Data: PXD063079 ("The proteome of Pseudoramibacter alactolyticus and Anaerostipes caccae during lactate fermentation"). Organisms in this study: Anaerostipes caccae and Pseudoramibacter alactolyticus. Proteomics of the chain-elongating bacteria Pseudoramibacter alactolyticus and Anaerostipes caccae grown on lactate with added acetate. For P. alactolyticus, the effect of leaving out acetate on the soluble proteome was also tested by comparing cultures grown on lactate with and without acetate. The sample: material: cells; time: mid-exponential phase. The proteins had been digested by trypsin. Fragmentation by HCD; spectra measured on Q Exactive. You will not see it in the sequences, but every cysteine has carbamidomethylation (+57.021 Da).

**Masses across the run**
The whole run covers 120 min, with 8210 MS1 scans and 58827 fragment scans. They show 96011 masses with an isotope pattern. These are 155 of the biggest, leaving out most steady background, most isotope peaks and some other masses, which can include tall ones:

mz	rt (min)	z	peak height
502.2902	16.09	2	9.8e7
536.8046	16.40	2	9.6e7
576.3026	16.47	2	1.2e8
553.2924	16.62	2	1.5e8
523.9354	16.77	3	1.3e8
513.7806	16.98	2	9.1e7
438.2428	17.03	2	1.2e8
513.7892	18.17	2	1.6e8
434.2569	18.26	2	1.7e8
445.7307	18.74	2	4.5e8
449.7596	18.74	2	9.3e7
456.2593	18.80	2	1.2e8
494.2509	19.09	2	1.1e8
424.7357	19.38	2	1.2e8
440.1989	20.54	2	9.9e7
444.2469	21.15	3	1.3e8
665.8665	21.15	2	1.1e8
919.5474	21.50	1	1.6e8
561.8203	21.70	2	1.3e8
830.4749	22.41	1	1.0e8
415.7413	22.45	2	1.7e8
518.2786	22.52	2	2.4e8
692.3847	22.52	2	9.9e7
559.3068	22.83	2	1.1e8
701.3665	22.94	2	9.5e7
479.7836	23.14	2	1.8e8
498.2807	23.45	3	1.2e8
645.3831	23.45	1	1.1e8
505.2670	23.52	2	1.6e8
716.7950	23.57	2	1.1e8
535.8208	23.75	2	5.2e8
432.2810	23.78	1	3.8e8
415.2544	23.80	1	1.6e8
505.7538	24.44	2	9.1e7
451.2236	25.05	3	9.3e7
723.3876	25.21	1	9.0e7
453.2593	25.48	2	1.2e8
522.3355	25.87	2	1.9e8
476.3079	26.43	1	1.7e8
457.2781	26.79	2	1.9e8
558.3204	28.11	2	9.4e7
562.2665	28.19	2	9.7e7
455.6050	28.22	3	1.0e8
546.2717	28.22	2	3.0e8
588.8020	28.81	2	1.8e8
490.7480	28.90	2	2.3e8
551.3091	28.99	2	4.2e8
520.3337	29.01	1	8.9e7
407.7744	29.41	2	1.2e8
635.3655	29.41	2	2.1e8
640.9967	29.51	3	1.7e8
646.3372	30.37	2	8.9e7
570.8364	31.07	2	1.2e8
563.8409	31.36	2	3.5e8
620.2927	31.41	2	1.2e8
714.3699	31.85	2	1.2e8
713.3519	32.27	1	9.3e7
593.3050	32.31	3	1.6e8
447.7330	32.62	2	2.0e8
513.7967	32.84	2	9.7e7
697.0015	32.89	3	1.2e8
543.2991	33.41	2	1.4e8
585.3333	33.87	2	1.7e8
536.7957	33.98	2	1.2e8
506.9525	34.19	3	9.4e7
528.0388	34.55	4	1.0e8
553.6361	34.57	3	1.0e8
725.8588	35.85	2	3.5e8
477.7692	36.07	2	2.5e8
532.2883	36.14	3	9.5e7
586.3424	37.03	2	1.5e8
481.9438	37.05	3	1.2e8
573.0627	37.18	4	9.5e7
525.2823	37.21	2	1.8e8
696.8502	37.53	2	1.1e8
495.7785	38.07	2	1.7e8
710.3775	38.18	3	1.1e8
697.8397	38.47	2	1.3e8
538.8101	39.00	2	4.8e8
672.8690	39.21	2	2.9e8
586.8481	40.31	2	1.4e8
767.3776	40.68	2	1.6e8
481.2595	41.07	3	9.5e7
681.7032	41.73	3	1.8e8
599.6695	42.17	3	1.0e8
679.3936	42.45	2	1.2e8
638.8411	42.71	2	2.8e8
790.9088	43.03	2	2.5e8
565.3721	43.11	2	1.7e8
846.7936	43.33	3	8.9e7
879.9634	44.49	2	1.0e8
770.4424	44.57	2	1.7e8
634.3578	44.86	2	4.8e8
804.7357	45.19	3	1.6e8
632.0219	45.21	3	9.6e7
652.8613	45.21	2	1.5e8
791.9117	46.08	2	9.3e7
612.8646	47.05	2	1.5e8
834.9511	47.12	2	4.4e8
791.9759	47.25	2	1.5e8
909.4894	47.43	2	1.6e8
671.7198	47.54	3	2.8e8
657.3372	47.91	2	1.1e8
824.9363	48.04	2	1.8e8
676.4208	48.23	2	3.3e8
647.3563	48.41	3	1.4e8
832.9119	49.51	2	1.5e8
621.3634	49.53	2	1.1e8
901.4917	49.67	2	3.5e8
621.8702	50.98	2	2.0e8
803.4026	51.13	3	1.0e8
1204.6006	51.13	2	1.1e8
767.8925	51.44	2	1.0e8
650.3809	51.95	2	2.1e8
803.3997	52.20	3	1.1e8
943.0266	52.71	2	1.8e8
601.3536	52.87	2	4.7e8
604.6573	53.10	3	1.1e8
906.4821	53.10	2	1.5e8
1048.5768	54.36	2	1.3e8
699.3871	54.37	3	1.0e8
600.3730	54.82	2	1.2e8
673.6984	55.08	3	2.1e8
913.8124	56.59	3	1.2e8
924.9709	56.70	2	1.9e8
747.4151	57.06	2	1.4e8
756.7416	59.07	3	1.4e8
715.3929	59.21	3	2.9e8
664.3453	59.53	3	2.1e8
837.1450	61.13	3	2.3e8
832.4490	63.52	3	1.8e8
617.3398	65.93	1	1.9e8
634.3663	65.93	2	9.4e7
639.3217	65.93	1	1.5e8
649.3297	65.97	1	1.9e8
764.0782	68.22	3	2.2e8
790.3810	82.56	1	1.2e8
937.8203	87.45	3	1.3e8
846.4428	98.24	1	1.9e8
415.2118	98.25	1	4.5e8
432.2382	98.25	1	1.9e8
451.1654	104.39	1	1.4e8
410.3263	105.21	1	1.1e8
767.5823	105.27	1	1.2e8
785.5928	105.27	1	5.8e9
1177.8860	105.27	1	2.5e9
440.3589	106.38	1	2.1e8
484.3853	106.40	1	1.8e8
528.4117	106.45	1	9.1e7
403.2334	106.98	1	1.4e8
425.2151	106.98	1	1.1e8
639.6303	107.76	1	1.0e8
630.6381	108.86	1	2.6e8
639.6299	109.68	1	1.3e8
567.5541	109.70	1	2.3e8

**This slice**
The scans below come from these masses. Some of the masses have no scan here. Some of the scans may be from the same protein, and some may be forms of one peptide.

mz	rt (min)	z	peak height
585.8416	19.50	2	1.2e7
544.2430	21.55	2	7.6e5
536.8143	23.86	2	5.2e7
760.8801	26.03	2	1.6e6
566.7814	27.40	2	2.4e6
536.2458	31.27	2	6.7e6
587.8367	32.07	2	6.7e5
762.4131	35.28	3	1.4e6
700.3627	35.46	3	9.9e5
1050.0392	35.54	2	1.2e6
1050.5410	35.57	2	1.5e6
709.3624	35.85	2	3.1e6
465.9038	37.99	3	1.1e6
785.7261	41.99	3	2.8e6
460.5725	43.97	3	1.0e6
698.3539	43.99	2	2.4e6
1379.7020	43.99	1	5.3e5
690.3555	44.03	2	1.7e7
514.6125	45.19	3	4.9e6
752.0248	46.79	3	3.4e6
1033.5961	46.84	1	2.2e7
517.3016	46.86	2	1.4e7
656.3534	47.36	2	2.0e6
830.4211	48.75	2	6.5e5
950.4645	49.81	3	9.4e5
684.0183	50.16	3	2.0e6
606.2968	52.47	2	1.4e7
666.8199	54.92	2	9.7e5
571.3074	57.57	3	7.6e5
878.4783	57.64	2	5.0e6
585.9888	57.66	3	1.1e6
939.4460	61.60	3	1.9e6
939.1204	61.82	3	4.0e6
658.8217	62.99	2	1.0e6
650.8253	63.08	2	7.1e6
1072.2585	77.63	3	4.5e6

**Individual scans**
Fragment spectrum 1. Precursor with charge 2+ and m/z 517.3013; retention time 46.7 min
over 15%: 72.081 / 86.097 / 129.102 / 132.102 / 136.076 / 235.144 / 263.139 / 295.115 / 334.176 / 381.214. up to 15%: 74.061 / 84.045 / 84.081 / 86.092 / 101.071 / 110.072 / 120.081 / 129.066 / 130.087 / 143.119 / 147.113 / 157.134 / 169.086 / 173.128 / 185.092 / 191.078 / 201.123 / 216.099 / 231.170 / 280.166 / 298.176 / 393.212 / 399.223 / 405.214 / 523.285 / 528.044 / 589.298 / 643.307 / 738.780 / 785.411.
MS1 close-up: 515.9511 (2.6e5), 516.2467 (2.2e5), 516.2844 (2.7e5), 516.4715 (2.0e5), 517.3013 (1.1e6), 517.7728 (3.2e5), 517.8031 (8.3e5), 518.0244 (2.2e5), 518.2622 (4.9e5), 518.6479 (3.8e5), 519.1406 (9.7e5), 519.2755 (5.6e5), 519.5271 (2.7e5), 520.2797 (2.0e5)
First choice: VYAAPSLTVL
Certainty: secure
From: Ferritin (ANACAC_03530, B0MIS5, Anaerostipes caccae)
Fragment assignments:
72.081 imm(V)
86.097 imm(L/I)
132.102 y1
136.076 imm(Y)
235.144 a2
263.139 b2
334.176 b3
74.061 imm(T)
201.123 int(SL)
231.170 y2
405.214 b4
280.166 int(PSL-H2O)
173.128 int(SL-CO)
589.298 b6
399.223 int(PSLT)
298.176 int(PSL)
185.092 int(PS)

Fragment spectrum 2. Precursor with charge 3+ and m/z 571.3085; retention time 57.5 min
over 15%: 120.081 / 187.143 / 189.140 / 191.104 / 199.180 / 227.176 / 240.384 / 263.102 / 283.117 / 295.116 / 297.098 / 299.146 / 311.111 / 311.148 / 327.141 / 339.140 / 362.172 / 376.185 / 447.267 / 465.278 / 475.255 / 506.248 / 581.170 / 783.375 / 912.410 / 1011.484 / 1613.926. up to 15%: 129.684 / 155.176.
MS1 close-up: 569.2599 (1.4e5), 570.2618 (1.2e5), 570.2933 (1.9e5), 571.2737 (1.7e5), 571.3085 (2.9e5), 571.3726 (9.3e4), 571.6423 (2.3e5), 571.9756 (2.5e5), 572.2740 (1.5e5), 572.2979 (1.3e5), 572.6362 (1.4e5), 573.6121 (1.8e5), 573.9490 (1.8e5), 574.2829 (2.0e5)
First choice: ILVDFLVENIEHRD
Certainty: probable
From: SIS domain protein (ANACAC_01961, B0MEG6, Anaerostipes caccae)
Fragment assignments:
912.410 y7
1011.484 y8
199.180 a2
227.176 b2
783.375 y6
120.081 imm(F)
362.172 int(VDF)
475.255 int(LVDF)
506.248 y8^2
263.102 int(DF)
376.185 int(DFL)

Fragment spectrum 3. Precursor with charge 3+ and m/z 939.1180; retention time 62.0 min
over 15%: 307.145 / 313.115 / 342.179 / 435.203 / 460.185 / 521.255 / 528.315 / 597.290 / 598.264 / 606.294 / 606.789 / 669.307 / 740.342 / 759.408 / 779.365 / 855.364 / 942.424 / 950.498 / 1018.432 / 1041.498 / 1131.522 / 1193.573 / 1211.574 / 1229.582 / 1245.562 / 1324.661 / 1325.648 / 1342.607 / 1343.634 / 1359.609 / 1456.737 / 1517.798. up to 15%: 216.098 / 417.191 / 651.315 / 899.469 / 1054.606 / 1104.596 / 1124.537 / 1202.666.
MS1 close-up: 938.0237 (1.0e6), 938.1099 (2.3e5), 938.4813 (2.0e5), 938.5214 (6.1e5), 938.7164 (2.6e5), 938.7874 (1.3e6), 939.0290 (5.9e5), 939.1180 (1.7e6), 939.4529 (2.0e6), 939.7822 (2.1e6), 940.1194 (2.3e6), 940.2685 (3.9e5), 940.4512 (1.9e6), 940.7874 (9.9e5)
First choice: AALEHEQYVTSLINNIYDAAYQCK selected as M+1
Certainty: uncertain
From: Ferritin (ANACAC_03530, B0MIS5, Anaerostipes caccae), if the peptide is right
Fragment assignments:
1018.432 y8
1041.498 b9
942.424 b8
1211.574 b11-H2O
855.364 y7
1359.609 y11
740.342 y6
598.264 y4
1324.661 b12-H2O
1131.522 y9
779.365 b7
606.789 b11-NH3^2
307.145 y2
606.294 b11-H2O^2
1325.648 b12-NH3
669.307 y5
1245.562 y10
521.255 b9^2
1229.582 b11
435.203 y3
342.179 int(INN)
651.315 b6
1124.537 b10-H2O
417.191 y3-H2O

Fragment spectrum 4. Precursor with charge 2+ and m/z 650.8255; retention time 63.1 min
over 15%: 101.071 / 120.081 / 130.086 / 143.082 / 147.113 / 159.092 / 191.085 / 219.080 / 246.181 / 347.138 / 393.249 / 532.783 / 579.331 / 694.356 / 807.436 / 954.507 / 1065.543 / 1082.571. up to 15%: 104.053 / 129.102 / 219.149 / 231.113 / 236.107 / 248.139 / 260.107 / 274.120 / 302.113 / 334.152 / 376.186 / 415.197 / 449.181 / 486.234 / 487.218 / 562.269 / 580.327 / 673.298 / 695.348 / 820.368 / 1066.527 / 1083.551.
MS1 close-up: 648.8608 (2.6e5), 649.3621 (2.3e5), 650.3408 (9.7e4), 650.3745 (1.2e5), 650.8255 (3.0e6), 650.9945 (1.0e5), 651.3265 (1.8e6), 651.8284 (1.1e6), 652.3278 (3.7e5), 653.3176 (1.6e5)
First choice: SMQFLDWFVK
Certainty: secure
From: Ferritin (ANACAC_03530, B0MIS5, Anaerostipes caccae)
Fragment assignments:
191.085 a2
101.071 imm(Q)
954.507 y7
807.436 y6
579.331 y4
147.113 y1
219.080 b2
694.356 y5
393.249 y3
246.181 y2
532.783 y8-H2O^2
347.138 b3
1082.571 y8
159.092 imm(W)
1065.543 y8-NH3
120.081 imm(F)
130.086 y1-NH3
104.053 imm(M)
415.197 int(LDW)
302.113 int(DW)
562.269 int(FLDW)
449.181 int(DWF)
129.102 y1-H2O
376.186 int(FLD)
260.107 int(MQ)
334.152 int(WF)
274.120 int(DW-CO)

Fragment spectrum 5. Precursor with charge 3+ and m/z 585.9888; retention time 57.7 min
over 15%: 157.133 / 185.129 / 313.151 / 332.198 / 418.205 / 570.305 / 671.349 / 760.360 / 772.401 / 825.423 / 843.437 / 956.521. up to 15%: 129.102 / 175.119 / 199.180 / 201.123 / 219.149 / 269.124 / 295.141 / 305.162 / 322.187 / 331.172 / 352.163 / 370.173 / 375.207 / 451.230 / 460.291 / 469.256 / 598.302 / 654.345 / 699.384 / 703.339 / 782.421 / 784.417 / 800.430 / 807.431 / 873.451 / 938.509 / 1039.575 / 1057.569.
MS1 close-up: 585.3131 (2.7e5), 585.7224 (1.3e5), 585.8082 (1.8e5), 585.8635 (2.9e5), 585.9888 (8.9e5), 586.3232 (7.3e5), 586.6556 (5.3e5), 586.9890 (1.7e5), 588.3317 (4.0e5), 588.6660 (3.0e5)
First choice: IAFVGPNTLATTTFFR
Certainty: secure
From: ABC transporter, ATP-binding protein (ANACAC_03662, B0MJ57, Anaerostipes caccae)
Fragment assignments:
843.437 y7
772.401 y6
671.349 y5
185.129 b2
570.305 y4
157.133 a2
825.423 y7-H2O
332.198 b3
956.521 y8
313.151 int(PNT)
469.256 y3
782.421 b8-H2O
175.119 y1
305.162 y2-NH3
370.173 int(GPNT)
938.509 y8-H2O
800.430 b8
269.124 int(GPN)
1057.569 y9
654.345 y12-H2O^2
699.384 b7
295.141 int(PNT-H2O)
322.187 y2

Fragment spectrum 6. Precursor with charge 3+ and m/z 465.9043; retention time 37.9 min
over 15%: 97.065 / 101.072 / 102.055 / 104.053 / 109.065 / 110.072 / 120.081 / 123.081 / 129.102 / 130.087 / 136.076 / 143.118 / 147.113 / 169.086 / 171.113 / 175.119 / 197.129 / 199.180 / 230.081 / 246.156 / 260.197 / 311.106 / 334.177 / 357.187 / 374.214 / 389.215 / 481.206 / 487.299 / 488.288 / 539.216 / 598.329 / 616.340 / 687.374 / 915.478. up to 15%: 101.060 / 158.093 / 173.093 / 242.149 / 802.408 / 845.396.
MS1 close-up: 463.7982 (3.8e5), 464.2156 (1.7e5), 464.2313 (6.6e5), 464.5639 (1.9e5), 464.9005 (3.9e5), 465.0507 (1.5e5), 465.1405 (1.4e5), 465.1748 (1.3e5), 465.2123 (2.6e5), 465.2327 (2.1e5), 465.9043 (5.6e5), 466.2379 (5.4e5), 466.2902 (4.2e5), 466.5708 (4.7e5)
First choice: GLYM[Oxidation]LDAELQAR
Certainty: secure
From: Ferritin (ANACAC_03530, B0MIS5, Anaerostipes caccae)
Fragment assignments:
487.299 y4
374.214 y3
136.076 imm(Y)
143.118 a2
175.119 y1
102.055 imm(E)
616.340 y5
246.156 y2
101.072 imm(Q)
357.187 y3-NH3
687.374 y6
171.113 b2
311.106 int(YM[Oxidation])
915.478 y8
481.206 b4
598.329 y5-H2O
104.053 imm(M)
334.177 b3
539.216 int(YM[Oxidation]LD)
802.408 y7
242.149 int(LQ)
158.093 y1-NH3

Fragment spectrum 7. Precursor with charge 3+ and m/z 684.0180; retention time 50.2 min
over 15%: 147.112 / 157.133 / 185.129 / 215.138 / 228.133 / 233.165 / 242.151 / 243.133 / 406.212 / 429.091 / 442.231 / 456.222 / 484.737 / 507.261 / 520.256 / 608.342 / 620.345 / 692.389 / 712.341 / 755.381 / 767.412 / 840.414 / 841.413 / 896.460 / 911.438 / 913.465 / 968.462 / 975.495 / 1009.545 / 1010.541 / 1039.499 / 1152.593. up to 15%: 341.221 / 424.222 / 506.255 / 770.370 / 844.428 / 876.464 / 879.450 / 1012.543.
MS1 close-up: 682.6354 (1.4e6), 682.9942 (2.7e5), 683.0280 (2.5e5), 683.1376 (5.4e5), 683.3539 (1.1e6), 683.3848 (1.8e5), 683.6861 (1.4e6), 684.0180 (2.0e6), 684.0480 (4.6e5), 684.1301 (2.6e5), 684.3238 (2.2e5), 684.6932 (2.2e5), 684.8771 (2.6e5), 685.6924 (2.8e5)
First choice: no confident match

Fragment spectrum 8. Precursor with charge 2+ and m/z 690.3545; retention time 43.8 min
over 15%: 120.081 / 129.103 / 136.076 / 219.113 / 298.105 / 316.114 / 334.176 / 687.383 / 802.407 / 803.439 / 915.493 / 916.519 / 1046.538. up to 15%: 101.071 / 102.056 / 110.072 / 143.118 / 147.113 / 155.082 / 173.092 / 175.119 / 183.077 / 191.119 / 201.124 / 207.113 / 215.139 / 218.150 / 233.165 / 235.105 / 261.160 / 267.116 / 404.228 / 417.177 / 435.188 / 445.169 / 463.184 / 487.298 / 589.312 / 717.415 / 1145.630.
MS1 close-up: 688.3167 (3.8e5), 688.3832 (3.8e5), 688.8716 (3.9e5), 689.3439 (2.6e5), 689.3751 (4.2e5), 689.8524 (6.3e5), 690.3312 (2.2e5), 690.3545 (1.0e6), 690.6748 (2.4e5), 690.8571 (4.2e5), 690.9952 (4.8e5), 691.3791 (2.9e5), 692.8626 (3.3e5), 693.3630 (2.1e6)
Compared with scan 6, this peptide measures about 16.00 Da lighter. Shared peaks include that scan's b3, y1, y4, y6, y7 and y8.
First choice: GLYMLDAELQAR
Certainty: secure
From: Ferritin (ANACAC_03530, B0MIS5, Anaerostipes caccae)
Fragment assignments:
136.076 imm(Y)
802.407 y7
915.493 y8
687.383 y6
334.176 b3
1046.538 y9
143.118 a2
102.056 imm(E)
175.119 y1
487.298 y4
101.071 imm(Q)
Probable second peptide in the scan: EADFIITGQWAK (2+), giving y1 147.113, y2 218.150, b3 316.114, y3 404.228, b4 463.184, y5 589.312, y7 803.439

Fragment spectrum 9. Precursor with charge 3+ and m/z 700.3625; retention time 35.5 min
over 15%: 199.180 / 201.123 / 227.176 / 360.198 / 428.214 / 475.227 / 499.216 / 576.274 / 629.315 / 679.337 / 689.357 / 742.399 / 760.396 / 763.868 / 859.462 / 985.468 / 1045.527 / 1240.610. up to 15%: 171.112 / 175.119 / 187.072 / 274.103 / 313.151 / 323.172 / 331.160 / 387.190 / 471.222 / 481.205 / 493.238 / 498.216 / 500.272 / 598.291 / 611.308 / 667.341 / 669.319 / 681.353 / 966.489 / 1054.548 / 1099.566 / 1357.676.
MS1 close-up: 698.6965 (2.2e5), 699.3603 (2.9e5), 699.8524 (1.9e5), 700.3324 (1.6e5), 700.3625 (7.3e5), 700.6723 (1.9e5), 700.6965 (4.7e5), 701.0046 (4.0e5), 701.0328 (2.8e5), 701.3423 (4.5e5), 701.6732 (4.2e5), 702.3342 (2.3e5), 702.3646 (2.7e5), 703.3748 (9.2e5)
First choice: ILSGELEPSQGEVAITDGQR
Certainty: probable
From: ABC transporter, ATP-binding protein (ANACAC_03662, B0MJ57, Anaerostipes caccae)
Fragment assignments:
760.396 y7
689.357 y6
576.274 y5
360.198 y3
859.462 y8
742.399 b7
199.180 a2
1045.527 y10
499.216 int(PSQGE)
475.227 y4
1240.610 b12
679.337 y13^2
201.123 int(LS)
227.176 b2
500.272 b5
1357.676 y13
387.190 int(LSGE)
175.119 y1
274.103 int(SGE)
1054.548 b10
171.112 int(VA)
313.151 int(PSQ)
187.072 int(GE)

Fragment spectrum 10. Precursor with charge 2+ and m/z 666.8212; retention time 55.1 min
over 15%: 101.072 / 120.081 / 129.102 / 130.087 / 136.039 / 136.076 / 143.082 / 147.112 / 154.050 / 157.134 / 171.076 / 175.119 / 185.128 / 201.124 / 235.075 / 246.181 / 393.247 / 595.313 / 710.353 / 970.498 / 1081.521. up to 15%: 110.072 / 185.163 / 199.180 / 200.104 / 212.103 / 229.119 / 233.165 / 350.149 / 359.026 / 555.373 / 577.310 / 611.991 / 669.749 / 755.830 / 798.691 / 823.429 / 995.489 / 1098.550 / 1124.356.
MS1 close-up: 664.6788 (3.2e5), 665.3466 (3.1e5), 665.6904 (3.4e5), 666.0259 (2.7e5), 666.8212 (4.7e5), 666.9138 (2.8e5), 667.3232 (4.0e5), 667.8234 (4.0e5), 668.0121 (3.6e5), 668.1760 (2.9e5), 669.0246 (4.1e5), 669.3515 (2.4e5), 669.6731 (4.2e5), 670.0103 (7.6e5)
Compared with scan 4, this peptide measures about 31.99 Da heavier. Shared peaks include scan 4's y1, y2 and y3.
First choice: SM[Oxidation]QFLDW[Oxidation]FVK
Certainty: probable
From: Ferritin (ANACAC_03530, B0MIS5, Anaerostipes caccae)
Fragment assignments:
129.102 y1-H2O
120.081 imm(F)
147.112 y1
235.075 b2
101.072 imm(Q)
246.181 y2
710.353 y5
970.498 y7
1081.521 y8-NH3
130.087 y1-NH3
393.247 y3
171.076 b2-CH4SO
595.313 y4
1098.550 y8
577.310 y4-H2O
823.429 y6

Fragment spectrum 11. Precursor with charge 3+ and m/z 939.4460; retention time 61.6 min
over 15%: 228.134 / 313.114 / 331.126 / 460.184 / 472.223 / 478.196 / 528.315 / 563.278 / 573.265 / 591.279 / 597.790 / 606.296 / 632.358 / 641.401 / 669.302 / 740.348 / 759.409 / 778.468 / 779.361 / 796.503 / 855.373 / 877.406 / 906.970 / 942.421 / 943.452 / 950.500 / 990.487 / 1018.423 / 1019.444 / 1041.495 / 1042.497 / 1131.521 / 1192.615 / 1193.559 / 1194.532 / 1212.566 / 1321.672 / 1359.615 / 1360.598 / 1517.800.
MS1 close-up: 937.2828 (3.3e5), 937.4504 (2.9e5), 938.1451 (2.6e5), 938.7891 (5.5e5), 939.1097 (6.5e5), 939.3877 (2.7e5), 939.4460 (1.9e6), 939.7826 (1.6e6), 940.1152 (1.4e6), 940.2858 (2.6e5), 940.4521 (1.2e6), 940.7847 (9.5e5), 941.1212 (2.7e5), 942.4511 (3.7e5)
First choice: AALEHEQYVTSLIN[Deamidated]NIYDAAYQCK selected as M+1
Certainty: uncertain
Competing matches: AALEHEQYVTSLINN[Deamidated]IYDAAYQCK selected as M+1 - uncertain
From: Ferritin (ANACAC_03530, B0MIS5, Anaerostipes caccae)
Fragment assignments for the first candidate:
1018.423 y8
942.421 b8
1360.598 y11
1042.497 b9+i
669.302 y5
740.348 y6
1041.495 b9
779.361 b7
1131.521 y9
606.296 b11-H2O^2
855.373 y7
1212.566 b11-NH3

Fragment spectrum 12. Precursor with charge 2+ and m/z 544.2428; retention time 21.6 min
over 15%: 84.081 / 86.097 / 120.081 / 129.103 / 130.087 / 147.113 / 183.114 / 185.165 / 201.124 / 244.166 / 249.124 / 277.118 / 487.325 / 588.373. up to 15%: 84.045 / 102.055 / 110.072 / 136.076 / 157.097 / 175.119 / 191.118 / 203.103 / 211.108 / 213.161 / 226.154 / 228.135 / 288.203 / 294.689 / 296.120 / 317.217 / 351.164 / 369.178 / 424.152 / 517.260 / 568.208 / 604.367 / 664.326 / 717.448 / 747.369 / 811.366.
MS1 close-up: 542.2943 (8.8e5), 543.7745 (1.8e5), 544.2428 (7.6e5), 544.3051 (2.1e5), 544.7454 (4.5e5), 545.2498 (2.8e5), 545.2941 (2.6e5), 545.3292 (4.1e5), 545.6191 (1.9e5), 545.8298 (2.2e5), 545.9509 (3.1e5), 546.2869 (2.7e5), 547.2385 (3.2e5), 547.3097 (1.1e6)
First choice: FEM[Oxidation]FGTDPK
Certainty: secure
From: Ferritin (ANACAC_03530, B0MIS5, Anaerostipes caccae)
Fragment assignments:
120.081 imm(F)
244.166 y2
129.103 y1-H2O
84.081 imm(K-NH3)
147.113 y1
130.087 y1-NH3
249.124 a2
277.118 b2
424.152 b3
84.045 imm(E-H2O)
102.055 imm(E)
517.260 y5
664.326 y6
226.154 y2-H2O
811.366 y7
747.369 y7-CH4SO

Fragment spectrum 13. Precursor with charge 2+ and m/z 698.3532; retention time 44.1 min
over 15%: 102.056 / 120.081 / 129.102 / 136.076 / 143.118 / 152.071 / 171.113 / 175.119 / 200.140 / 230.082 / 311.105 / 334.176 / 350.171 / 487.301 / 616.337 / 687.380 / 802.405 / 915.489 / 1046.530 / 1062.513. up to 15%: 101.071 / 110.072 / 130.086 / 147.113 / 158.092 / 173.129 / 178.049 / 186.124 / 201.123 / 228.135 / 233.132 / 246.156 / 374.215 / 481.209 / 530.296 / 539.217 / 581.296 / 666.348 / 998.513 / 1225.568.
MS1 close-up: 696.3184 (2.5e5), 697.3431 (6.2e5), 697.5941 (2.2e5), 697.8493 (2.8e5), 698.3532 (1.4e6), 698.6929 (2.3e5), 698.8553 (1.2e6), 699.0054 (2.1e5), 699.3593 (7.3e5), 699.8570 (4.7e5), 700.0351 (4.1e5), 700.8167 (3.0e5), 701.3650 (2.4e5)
The same neutral mass as scan 6, in a different charge state, but 6 min later. Recurring here: scan 6's y1, y2, y3, y4, y5, y6, y7 and y8.
First choice: GLYM[Oxidation]LDAELQAR
Certainty: secure
From: Ferritin (ANACAC_03530, B0MIS5, Anaerostipes caccae)
Fragment assignments:
802.405 y7
136.076 imm(Y)
915.489 y8
143.118 a2
687.380 y6
171.113 b2
487.301 y4
175.119 y1
334.176 b3
616.337 y5
311.105 int(YM[Oxidation])
1062.513 y9
102.056 imm(E)
481.209 b4
246.156 y2
101.071 imm(Q)
374.215 y3
539.217 int(YM[Oxidation]LD)
666.348 precursor-CH4SO^2
530.296 b5-CH4SO
158.092 y1-NH3

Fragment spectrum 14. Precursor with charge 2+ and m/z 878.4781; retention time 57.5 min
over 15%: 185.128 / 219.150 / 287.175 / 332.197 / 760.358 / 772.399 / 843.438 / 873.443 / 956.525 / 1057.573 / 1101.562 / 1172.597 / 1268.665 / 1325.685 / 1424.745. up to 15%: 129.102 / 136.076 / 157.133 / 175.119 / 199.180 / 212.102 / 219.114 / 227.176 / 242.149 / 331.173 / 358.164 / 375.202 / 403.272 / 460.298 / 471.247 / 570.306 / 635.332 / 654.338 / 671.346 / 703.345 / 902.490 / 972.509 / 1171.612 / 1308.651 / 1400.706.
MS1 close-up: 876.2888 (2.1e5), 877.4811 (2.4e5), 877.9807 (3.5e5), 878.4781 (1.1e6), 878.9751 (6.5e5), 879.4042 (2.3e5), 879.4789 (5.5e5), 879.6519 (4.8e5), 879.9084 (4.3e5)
Same neutral mass as scan 5, in a different charge state and at about the same time. Recurring here: that scan's b3, y1, y4, y5, y6, y7, y8 and y9.
First choice: IAFVGPNTLATTTFFR
Certainty: secure
From: ABC transporter, ATP-binding protein (ANACAC_03662, B0MJ57, Anaerostipes caccae)
Fragment assignments:
1325.685 y12
1268.665 y11
843.438 y7
332.197 b3
185.128 b2
956.525 y8
772.399 y6
1424.745 y13
1057.573 y9
1171.612 y10
375.202 int(AFVG)
671.346 y5
175.119 y1
570.306 y4
219.114 int(AF)
654.338 y12-H2O^2
157.133 a2
1308.651 y12-NH3
212.102 int(PN)

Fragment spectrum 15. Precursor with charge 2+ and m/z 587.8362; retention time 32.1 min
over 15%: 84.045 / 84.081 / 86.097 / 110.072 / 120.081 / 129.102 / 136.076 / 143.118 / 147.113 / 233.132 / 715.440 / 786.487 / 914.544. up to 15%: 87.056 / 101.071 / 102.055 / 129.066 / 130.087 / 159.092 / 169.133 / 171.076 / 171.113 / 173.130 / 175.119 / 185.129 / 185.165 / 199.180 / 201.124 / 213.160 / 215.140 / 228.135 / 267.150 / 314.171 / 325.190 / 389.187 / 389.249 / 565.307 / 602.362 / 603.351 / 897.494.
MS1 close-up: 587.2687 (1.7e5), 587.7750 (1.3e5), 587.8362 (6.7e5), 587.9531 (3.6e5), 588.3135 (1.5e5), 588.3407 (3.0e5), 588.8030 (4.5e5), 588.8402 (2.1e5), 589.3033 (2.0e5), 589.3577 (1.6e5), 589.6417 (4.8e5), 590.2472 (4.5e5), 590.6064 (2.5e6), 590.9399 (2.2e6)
First choice: M[Oxidation]IQAINVTLR
Certainty: secure
From: ABC transporter, ATP-binding protein (ANACAC_03662, B0MJ57, Anaerostipes caccae)
Fragment assignments:
86.097 imm(L/I)
233.132 a2
914.544 y8
84.045 imm(Q-NH3)
786.487 y7
715.440 y6
175.119 y1
101.071 imm(Q)
602.362 y5
389.187 b3
389.249 y3
87.056 imm(N)
325.190 b3-CH4SO

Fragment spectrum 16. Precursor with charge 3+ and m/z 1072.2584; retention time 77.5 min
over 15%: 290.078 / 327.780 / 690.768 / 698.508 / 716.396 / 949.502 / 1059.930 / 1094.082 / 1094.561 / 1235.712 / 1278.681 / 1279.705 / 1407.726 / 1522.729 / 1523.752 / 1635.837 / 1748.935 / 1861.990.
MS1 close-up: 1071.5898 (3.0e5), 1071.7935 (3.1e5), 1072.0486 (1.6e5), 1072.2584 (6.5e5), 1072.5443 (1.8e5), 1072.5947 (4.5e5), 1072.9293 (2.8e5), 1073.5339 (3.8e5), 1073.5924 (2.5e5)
First choice: VLLAQALFGNPDILLLDEPTNHLDLEAIR selected as M+1
Certainty: probable
From: ABC transporter, ATP-binding protein (ANACAC_03662, B0MJ57, Anaerostipes caccae)
Fragment assignments:
1635.837 y14
1522.729 y13
1407.726 y12
1278.681 y11
1094.082 y19^2
1861.990 y16
1748.935 y15
716.396 y6
949.502 y8-NH3

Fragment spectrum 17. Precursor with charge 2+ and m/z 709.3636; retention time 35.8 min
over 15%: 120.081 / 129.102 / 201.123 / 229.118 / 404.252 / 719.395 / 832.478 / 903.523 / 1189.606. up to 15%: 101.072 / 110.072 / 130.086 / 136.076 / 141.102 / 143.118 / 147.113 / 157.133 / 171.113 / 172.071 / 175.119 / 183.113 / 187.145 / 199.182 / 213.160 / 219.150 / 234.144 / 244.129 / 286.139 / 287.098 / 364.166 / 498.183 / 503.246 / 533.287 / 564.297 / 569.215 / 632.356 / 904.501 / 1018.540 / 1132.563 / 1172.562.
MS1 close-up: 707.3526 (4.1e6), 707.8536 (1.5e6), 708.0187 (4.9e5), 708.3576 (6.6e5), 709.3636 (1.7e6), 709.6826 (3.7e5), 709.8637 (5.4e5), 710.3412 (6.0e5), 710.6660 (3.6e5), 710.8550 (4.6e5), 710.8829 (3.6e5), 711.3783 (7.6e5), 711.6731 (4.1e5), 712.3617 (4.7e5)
First choice: DIGNDALSVEGLSK
Certainty: secure
From: ABC transporter, ATP-binding protein (ANACAC_03662, B0MJ57, Anaerostipes caccae)
Fragment assignments:
201.123 a2
129.102 y1-H2O
719.395 y7
1189.606 y12
832.478 y8
229.118 b2
404.252 y4
903.523 y9
234.144 y2
147.113 y1
533.287 y5
632.356 y6
130.086 y1-NH3
287.098 int(GND)
1018.540 y10
286.139 b3
171.113 int(IG)
143.118 int(IG-CO)
498.183 b5-NH3
172.071 int(GN)
569.215 b6-NH3

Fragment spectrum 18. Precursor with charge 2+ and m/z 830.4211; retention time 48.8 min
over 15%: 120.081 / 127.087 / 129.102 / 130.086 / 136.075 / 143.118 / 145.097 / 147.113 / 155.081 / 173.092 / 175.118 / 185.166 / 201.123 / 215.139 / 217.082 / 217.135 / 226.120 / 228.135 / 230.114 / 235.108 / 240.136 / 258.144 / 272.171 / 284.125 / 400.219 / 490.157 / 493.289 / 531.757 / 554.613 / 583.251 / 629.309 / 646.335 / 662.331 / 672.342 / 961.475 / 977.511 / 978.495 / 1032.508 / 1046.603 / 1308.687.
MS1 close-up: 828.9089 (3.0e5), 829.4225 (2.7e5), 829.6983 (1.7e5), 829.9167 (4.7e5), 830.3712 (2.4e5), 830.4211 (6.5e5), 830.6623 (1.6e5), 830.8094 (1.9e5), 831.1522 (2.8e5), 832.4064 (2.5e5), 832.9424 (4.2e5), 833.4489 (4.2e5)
First choice: unassigned

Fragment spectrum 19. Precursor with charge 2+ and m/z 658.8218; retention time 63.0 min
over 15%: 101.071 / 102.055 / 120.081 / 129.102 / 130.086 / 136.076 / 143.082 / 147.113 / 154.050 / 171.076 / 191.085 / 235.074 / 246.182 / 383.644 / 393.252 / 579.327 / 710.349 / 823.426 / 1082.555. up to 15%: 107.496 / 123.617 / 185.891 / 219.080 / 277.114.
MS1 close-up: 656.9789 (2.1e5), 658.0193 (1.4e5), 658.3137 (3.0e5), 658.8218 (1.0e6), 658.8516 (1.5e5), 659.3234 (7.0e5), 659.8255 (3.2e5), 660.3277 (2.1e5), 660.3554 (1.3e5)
Relative to scan 10, the neutral mass is about 16.00 Da lighter. The peaks in common include scan 10's b2, y1, y2 and y3. Moved by the same mass: that scan's y4 to 579.327, y8 to 1082.555.
First choice: SM[Oxidation]QFLDWFVK
Certainty: secure
From: Ferritin (ANACAC_03530, B0MIS5, Anaerostipes caccae)
Fragment assignments:
120.081 imm(F)
147.113 y1
101.071 imm(Q)
129.102 y1-H2O
246.182 y2
130.086 y1-NH3
171.076 b2-CH4SO
1082.555 y8
579.327 y4
235.074 b2
393.252 y3

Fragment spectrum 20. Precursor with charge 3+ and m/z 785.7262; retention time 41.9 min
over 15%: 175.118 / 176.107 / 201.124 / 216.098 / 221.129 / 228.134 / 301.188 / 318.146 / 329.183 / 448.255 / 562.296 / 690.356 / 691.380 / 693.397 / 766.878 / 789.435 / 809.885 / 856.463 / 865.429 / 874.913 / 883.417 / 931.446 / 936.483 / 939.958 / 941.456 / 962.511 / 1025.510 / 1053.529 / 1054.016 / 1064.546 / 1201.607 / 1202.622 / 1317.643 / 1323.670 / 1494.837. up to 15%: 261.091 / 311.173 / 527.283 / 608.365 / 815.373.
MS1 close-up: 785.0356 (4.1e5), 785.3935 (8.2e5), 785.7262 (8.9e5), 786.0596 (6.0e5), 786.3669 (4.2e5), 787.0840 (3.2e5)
First choice: FTGGLLFSSQDHQFVQTTANR selected as M+1
Certainty: secure
From: ABC transporter, ATP-binding protein (ANACAC_03662, B0MJ57, Anaerostipes caccae)
Fragment assignments:
883.417 y15^2
1053.529 y19^2
221.129 a2
939.958 y16^2
936.483 y8
690.356 y6
809.885 y14^2
228.134 int(VQ)
1064.546 y9
789.435 y7
1201.607 y10
329.183 int(VQT)
874.913 y15-NH3^2
562.296 y5
175.118 y1
931.446 y16-NH3^2
216.098 int(SQ)
311.173 int(VQT-H2O)

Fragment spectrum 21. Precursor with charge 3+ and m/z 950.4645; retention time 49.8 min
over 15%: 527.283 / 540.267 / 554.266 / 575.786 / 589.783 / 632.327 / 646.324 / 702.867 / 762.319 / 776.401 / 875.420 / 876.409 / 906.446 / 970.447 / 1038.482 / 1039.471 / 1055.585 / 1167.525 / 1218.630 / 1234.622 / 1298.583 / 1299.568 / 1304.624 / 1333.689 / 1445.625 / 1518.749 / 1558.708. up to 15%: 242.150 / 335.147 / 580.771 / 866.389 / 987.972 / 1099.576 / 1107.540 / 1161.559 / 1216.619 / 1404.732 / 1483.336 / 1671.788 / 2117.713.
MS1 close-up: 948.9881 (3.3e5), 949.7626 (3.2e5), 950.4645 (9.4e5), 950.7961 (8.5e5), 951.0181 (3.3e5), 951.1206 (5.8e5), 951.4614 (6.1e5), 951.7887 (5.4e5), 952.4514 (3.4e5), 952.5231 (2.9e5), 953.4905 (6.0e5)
First choice: IQAQEERDHAILFMEYLQANNCR
Certainty: probable
From: Ferritin (ANACAC_03530, B0MIS5, Anaerostipes caccae)
Fragment assignments:
589.783 b10^2
646.324 b11^2
702.867 b12^2
1445.625 y11
1167.525 y9
762.319 y6
875.420 y7
1298.583 y10
554.266 b9^2
1558.708 y12
1038.482 y8
906.446 b15^2
776.401 b13^2
1304.624 y21^2
970.447 b8
242.150 b2
580.771 b10-H2O^2
1107.540 b9
987.972 b16^2
1404.732 b12
1671.788 y13
335.147 y2

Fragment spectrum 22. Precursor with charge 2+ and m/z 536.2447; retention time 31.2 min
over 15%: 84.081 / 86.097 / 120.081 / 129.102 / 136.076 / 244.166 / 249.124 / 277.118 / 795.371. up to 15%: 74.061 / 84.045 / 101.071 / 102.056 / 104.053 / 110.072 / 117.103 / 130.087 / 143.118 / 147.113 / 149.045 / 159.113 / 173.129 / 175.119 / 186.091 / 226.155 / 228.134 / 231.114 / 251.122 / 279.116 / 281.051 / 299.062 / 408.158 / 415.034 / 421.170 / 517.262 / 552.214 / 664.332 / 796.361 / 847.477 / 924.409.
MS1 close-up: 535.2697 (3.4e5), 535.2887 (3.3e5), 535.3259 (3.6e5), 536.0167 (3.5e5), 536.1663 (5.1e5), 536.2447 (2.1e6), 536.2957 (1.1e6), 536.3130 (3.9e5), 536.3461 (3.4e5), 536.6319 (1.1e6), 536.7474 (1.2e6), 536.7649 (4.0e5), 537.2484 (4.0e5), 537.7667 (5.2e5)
Compared with scan 12, this peptide measures about 16.00 Da lighter. The peaks in common include that scan's b2, y1, y2, y5 and y6. Shifted by that mass: scan 12's b3 to 408.158, y7 to 795.371.
First choice: FEMFGTDPK
Certainty: secure
From: Ferritin (ANACAC_03530, B0MIS5, Anaerostipes caccae)
Fragment assignments:
120.081 imm(F)
244.166 y2
249.124 a2
277.118 b2
129.102 y1-H2O
84.081 imm(K-NH3)
795.371 y7
664.332 y6
147.113 y1
102.056 imm(E)
104.053 imm(M)
251.122 int(MF-CO)
517.262 y5
84.045 imm(E-H2O)
421.170 int(FGTD)
226.155 y2-H2O
130.087 y1-NH3
279.116 int(MF)
924.409 y8
74.061 imm(T)
408.158 b3

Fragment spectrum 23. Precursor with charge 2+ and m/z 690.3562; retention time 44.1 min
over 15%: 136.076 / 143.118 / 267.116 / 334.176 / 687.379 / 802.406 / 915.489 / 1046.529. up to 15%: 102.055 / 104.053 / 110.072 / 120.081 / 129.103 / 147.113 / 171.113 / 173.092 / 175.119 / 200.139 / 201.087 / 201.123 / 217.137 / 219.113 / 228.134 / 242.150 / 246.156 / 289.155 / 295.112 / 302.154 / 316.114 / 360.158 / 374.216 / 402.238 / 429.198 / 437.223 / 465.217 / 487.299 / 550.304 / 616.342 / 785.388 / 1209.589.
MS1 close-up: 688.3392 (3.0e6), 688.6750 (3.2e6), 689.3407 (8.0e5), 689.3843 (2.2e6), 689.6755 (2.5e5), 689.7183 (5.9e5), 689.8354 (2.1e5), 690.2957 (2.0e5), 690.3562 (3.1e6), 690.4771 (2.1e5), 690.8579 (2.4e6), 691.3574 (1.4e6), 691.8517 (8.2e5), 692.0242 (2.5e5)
The same precursor as scan 8 and at about the same time. Shared peaks include that scan's b3, y1, y4, y6, y7, y8 and y9.
First choice: GLYMLDAELQAR
Certainty: secure
From: Ferritin (ANACAC_03530, B0MIS5, Anaerostipes caccae)
Fragment assignments:
136.076 imm(Y)
802.406 y7
915.489 y8
334.176 b3
1046.529 y9
687.379 y6
267.116 int(YM-CO)
143.118 a2
487.299 y4
616.342 y5
175.119 y1
171.113 b2
295.112 int(YM)
201.087 int(AE)
1209.589 y10
374.216 y3
246.156 y2
173.092 int(AE-CO)
104.053 imm(M)
465.217 b4
102.055 imm(E)
242.150 int(LQ)
429.198 int(LDAE)
316.114 int(DAE)
360.158 int(MLD)
437.223 a4

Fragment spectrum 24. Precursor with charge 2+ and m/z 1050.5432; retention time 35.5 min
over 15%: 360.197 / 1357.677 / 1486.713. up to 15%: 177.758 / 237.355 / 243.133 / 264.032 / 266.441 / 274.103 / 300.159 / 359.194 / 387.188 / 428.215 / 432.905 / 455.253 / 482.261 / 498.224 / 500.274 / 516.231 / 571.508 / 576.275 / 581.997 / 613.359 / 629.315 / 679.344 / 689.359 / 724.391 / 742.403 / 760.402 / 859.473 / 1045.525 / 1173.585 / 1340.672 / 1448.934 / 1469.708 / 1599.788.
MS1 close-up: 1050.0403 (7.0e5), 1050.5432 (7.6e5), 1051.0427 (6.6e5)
First choice: ILSGELEPSQGEVAITDGQR selected as M+1
Certainty: secure
From: ABC transporter, ATP-binding protein (ANACAC_03662, B0MJ57, Anaerostipes caccae)
Fragment assignments:
1357.677 y13
360.197 y3
1486.713 y14
387.188 int(LSGE)
500.274 b5
760.402 y7
1045.525 y10
576.275 y5
274.103 int(SGE)
679.344 y13^2
742.403 b7
1599.788 y15
1173.585 y11
243.133 int(EL)
689.359 y6
1469.708 y14-NH3
859.473 y8
613.359 b6
482.261 b5-H2O
724.391 b7-H2O

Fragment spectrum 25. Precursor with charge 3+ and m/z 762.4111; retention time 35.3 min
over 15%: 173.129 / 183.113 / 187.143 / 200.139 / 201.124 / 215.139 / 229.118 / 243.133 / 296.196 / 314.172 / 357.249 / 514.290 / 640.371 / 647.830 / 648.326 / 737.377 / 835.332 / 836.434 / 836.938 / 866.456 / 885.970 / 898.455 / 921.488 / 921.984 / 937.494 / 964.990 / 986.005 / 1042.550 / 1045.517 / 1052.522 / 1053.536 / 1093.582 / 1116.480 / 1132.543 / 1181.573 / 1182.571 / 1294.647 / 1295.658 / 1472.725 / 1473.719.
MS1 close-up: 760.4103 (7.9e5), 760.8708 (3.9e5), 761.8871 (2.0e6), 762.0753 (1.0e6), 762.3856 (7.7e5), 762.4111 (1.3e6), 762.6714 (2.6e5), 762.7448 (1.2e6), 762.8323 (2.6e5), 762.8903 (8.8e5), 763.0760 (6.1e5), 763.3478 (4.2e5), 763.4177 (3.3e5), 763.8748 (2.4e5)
First choice: VTLEAVAKPDKSFEEPADPLK selected as M+1
Certainty: secure
From: Ferritin (ANACAC_03530, B0MIS5, Anaerostipes caccae)
Fragment assignments:
357.249 y3
201.124 b2
1473.719 y13+i
640.371 y6
1472.725 y13
296.196 b3-H2O
1042.550 y19^2
215.139 int(TL)
986.005 y18^2
173.129 a2
243.133 int(LE)
921.984 y17^2+i
836.938 y15^2+i
183.113 b2-H2O
921.488 y17^2
1132.543 y10
314.172 int(LEA)
187.143 int(TL-CO)
898.455 y8
885.970 y16^2
1045.517 y9
514.290 b5
200.139 int(AK)
836.434 y15^2

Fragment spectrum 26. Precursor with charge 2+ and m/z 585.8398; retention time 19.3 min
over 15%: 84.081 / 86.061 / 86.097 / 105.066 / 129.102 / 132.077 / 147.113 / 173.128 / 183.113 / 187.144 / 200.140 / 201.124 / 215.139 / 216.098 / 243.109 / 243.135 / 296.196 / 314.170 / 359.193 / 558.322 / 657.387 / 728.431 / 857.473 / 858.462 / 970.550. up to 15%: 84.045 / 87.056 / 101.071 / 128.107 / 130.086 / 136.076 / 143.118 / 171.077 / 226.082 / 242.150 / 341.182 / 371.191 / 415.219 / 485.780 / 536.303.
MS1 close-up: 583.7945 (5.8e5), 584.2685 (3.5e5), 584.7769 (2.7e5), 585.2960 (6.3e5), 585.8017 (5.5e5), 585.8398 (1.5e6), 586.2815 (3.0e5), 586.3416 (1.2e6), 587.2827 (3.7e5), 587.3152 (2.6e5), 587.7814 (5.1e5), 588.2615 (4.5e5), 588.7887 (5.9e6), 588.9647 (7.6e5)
First choice: VTLEAVAKPDK
Certainty: secure
From: Ferritin (ANACAC_03530, B0MIS5, Anaerostipes caccae)
Fragment assignments:
86.097 imm(L/I)
129.102 y1-H2O
857.473 y8
728.431 y7
359.193 y3
84.081 imm(K-NH3)
173.128 a2
201.124 b2
183.113 b2-H2O
296.196 b3-H2O
215.139 int(TL)
558.322 y5
657.387 y6
970.550 y9
147.113 y1
200.140 int(AK)
243.135 int(LE)
187.144 int(TL-CO)
314.170 int(LEA)
485.780 y9^2
130.086 y1-NH3
242.150 int(AVA)
84.045 imm(E-H2O)
341.182 y3-H2O
371.191 int(EAVA)
415.219 int(TLEA)
536.303 y10^2

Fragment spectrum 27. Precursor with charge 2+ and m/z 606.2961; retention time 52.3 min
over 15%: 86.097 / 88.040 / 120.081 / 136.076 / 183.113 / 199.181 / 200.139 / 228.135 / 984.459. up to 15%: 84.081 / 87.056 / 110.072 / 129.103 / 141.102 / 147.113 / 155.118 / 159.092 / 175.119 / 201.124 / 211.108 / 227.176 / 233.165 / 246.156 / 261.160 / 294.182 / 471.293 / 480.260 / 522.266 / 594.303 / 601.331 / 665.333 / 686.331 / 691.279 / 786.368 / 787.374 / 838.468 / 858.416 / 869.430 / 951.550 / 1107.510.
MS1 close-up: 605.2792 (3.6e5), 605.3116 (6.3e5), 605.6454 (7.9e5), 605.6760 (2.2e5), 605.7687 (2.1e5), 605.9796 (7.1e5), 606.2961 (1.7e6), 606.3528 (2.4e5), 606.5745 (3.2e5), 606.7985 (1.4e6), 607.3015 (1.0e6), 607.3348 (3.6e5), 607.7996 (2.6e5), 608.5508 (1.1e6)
First choice: NLDGFANWFK
Certainty: secure
From: Ferritin (ANACAC_03530, B0MIS5, Anaerostipes caccae)
Fragment assignments:
86.097 imm(L/I)
200.139 a2
120.081 imm(F)
984.459 y8
88.040 imm(D)
228.135 b2
869.430 y7
147.113 y1
129.103 y1-H2O
84.081 imm(K-NH3)
480.260 y3
294.182 y2
594.303 y4
87.056 a1
211.108 b2-NH3
159.092 imm(W)

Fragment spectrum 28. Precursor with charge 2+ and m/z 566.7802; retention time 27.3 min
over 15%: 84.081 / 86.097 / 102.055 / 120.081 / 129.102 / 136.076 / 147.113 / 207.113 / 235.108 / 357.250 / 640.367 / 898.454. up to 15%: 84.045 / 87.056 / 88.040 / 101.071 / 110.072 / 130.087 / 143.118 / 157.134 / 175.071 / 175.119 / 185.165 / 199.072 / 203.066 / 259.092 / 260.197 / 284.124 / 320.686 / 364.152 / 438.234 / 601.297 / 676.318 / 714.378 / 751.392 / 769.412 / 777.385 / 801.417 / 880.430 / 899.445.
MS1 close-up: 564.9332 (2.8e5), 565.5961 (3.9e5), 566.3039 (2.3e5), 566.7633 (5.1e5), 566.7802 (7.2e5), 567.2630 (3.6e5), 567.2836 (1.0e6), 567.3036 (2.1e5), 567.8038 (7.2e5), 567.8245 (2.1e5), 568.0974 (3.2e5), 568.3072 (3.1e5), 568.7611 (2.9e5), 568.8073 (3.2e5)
First choice: SFEEPADPLK
Certainty: secure
From: Ferritin (ANACAC_03530, B0MIS5, Anaerostipes caccae)
Fragment assignments:
207.113 a2
86.097 imm(L/I)
640.367 y6
357.250 y3
120.081 imm(F)
235.108 b2
129.102 y1-H2O
84.081 imm(K-NH3)
147.113 y1
102.055 imm(E)
898.454 y8
84.045 imm(E-H2O)
130.087 y1-NH3
284.124 int(PAD)
769.412 y7
364.152 b3
751.392 y7-H2O
320.686 y6^2
259.092 int(EE)
88.040 imm(D)
260.197 y2

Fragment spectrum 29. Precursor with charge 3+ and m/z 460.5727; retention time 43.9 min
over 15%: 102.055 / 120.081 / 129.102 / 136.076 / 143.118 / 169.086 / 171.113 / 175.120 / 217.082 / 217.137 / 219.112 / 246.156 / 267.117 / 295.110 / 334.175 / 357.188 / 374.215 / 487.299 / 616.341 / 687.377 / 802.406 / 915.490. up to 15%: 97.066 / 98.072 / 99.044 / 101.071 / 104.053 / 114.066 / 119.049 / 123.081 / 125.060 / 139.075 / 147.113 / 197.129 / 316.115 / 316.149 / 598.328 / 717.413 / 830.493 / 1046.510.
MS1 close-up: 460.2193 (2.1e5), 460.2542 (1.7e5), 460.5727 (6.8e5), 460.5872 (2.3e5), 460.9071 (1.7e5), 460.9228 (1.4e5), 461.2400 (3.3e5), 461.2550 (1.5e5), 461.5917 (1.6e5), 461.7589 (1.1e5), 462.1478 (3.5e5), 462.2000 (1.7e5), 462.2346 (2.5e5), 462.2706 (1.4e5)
The same neutral mass as scan 23, at another charge and at about the same time. Recurring here: scan 23's y1, y2, y3, y4, y5, y6, y7 and y8.
First choice: GLYMLDAELQAR
Certainty: secure
From: Ferritin (ANACAC_03530, B0MIS5, Anaerostipes caccae)
Fragment assignments:
136.076 imm(Y)
487.299 y4
143.118 a2
374.215 y3
267.117 int(YM-CO)
802.406 y7
334.175 b3
246.156 y2
102.055 imm(E)
175.120 y1
687.377 y6
915.490 y8
616.341 y5
295.110 int(YM)
357.188 y3-NH3
171.113 b2
104.053 imm(M)
101.071 imm(Q)
598.328 y5-H2O
316.115 int(DAE)

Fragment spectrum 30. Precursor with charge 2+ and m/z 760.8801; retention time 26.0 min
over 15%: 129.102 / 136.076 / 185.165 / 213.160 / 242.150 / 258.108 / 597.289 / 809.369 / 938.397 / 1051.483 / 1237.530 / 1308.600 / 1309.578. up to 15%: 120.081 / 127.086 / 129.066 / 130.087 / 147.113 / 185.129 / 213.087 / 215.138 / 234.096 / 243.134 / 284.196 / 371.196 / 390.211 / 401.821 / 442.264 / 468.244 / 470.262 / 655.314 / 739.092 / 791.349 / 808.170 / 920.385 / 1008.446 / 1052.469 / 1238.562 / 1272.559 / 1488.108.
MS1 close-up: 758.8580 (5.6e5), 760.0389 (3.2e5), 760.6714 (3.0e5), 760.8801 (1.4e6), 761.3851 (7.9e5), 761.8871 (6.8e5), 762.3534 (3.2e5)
First choice: IVAGELEPDEGTYK
Certainty: secure
From: ABC transporter, ATP-binding protein (ANACAC_03662, B0MJ57, Anaerostipes caccae)
Fragment assignments:
809.369 y7
185.165 a2
213.160 b2
1308.600 y12
129.102 y1-H2O
136.076 imm(Y)
258.108 int(AGE)
1051.483 y9
938.397 y8
597.289 y5
243.134 int(EL)
371.196 int(AGEL)
147.113 y1
791.349 y7-H2O
130.087 y1-NH3
920.385 y8-H2O
470.262 b5
468.244 y4
442.264 a5
213.087 int(PD)
129.066 int(AG)
284.196 b3
215.138 int(EL-CO)

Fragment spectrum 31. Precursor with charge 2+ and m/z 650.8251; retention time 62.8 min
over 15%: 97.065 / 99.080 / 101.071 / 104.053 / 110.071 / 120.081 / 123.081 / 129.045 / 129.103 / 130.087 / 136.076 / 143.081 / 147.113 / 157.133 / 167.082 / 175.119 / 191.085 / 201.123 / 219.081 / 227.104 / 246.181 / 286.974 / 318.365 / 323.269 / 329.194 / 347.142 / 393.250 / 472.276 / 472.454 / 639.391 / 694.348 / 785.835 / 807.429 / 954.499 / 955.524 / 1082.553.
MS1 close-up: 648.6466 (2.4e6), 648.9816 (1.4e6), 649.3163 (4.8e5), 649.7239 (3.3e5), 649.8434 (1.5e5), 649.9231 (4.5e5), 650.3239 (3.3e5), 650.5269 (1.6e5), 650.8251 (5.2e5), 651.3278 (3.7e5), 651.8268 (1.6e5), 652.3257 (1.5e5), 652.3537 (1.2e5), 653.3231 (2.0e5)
The same precursor as scan 4 and at about the same time. Shared peaks include that scan's b3, y1, y2, y3, y5, y6, y7 and y8.
First choice: SMQFLDWFVK
Certainty: secure
From: Ferritin (ANACAC_03530, B0MIS5, Anaerostipes caccae)
Fragment assignments:
101.071 imm(Q)
129.103 y1-H2O
120.081 imm(F)
191.085 a2
954.499 y7
246.181 y2
147.113 y1
347.142 b3
104.053 imm(M)
130.087 y1-NH3
393.250 y3
807.429 y6
694.348 y5
219.081 b2
1082.553 y8

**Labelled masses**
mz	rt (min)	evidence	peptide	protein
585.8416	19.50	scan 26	VTLEAVAKPDK	Ferritin (B0MIS5)
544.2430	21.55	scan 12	FEM[Oxidation]FGTDPK	Ferritin (B0MIS5)
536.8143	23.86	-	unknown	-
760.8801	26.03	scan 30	IVAGELEPDEGTYK	ABC transporter, ATP-binding protein (B0MJ57)
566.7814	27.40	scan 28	SFEEPADPLK	Ferritin (B0MIS5)
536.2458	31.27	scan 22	FEMFGTDPK	Ferritin (B0MIS5)
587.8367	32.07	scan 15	M[Oxidation]IQAINVTLR	ABC transporter, ATP-binding protein (B0MJ57)
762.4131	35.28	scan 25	VTLEAVAKPDKSFEEPADPLK selected as M+1	Ferritin (B0MIS5)
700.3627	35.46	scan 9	ILSGELEPSQGEVAITDGQR	ABC transporter, ATP-binding protein (B0MJ57)
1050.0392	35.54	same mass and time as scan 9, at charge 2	ILSGELEPSQGEVAITDGQR	ABC transporter, ATP-binding protein (B0MJ57)
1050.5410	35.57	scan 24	ILSGELEPSQGEVAITDGQR selected as M+1	ABC transporter, ATP-binding protein (B0MJ57)
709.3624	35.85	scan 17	DIGNDALSVEGLSK	ABC transporter, ATP-binding protein (B0MJ57)
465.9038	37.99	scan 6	GLYM[Oxidation]LDAELQAR	Ferritin (B0MIS5)
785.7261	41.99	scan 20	FTGGLLFSSQDHQFVQTTANR selected as M+1	ABC transporter, ATP-binding protein (B0MJ57)
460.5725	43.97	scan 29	GLYMLDAELQAR	Ferritin (B0MIS5)
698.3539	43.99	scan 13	GLYM[Oxidation]LDAELQAR	Ferritin (B0MIS5)
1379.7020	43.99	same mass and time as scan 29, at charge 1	GLYMLDAELQAR	Ferritin (B0MIS5)
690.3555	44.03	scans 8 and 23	GLYMLDAELQAR	Ferritin (B0MIS5)
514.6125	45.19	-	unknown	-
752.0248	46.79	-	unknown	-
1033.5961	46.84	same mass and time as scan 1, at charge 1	VYAAPSLTVL	Ferritin (B0MIS5)
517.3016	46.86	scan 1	VYAAPSLTVL	Ferritin (B0MIS5)
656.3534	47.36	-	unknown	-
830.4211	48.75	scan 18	unknown	-
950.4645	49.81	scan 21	IQAQEERDHAILFMEYLQANNCR	Ferritin (B0MIS5)
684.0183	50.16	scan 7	unknown	-
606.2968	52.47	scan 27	NLDGFANWFK	Ferritin (B0MIS5)
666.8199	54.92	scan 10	SM[Oxidation]QFLDW[Oxidation]FVK	Ferritin (B0MIS5)
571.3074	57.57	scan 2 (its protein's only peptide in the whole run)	ILVDFLVENIEHRD	SIS domain protein (B0MEG6) (rests on one peptide)
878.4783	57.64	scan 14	IAFVGPNTLATTTFFR	ABC transporter, ATP-binding protein (B0MJ57)
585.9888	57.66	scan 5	IAFVGPNTLATTTFFR	ABC transporter, ATP-binding protein (B0MJ57)
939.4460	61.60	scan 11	AALEHEQYVTSLIN[Deamidated]NIYDAAYQCK selected as M+1 (uncertain)	Ferritin (B0MIS5)
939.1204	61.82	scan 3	AALEHEQYVTSLINNIYDAAYQCK selected as M+1 (uncertain)	Ferritin (B0MIS5), if the peptide is right
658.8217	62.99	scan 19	SM[Oxidation]QFLDWFVK	Ferritin (B0MIS5)
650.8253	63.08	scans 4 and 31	SMQFLDWFVK	Ferritin (B0MIS5)
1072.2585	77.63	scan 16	VLLAQALFGNPDILLLDEPTNHLDLEAIR selected as M+1	ABC transporter, ATP-binding protein (B0MJ57)

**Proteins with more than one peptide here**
- Scans 1, 4, 6, 8, 10, 11, 12, 13, 19, 21, 22, 23, 25, 26, 27, 28, 29 and 31: 10 peptides of Ferritin (ANACAC_03530, B0MIS5, Anaerostipes caccae). These scans cover residues 35-112, 116-125 and 141-171 of its 171 residues. Scan 3 may belong here too.
- Scans 5, 9, 14, 15, 16, 17, 20, 24 and 30: 7 peptides of ABC transporter, ATP-binding protein (ANACAC_03662, B0MJ57, Anaerostipes caccae). These scans cover residues 1-10, 46-65, 164-192, 314-327, 348-377 and 483-503 of its 541 residues.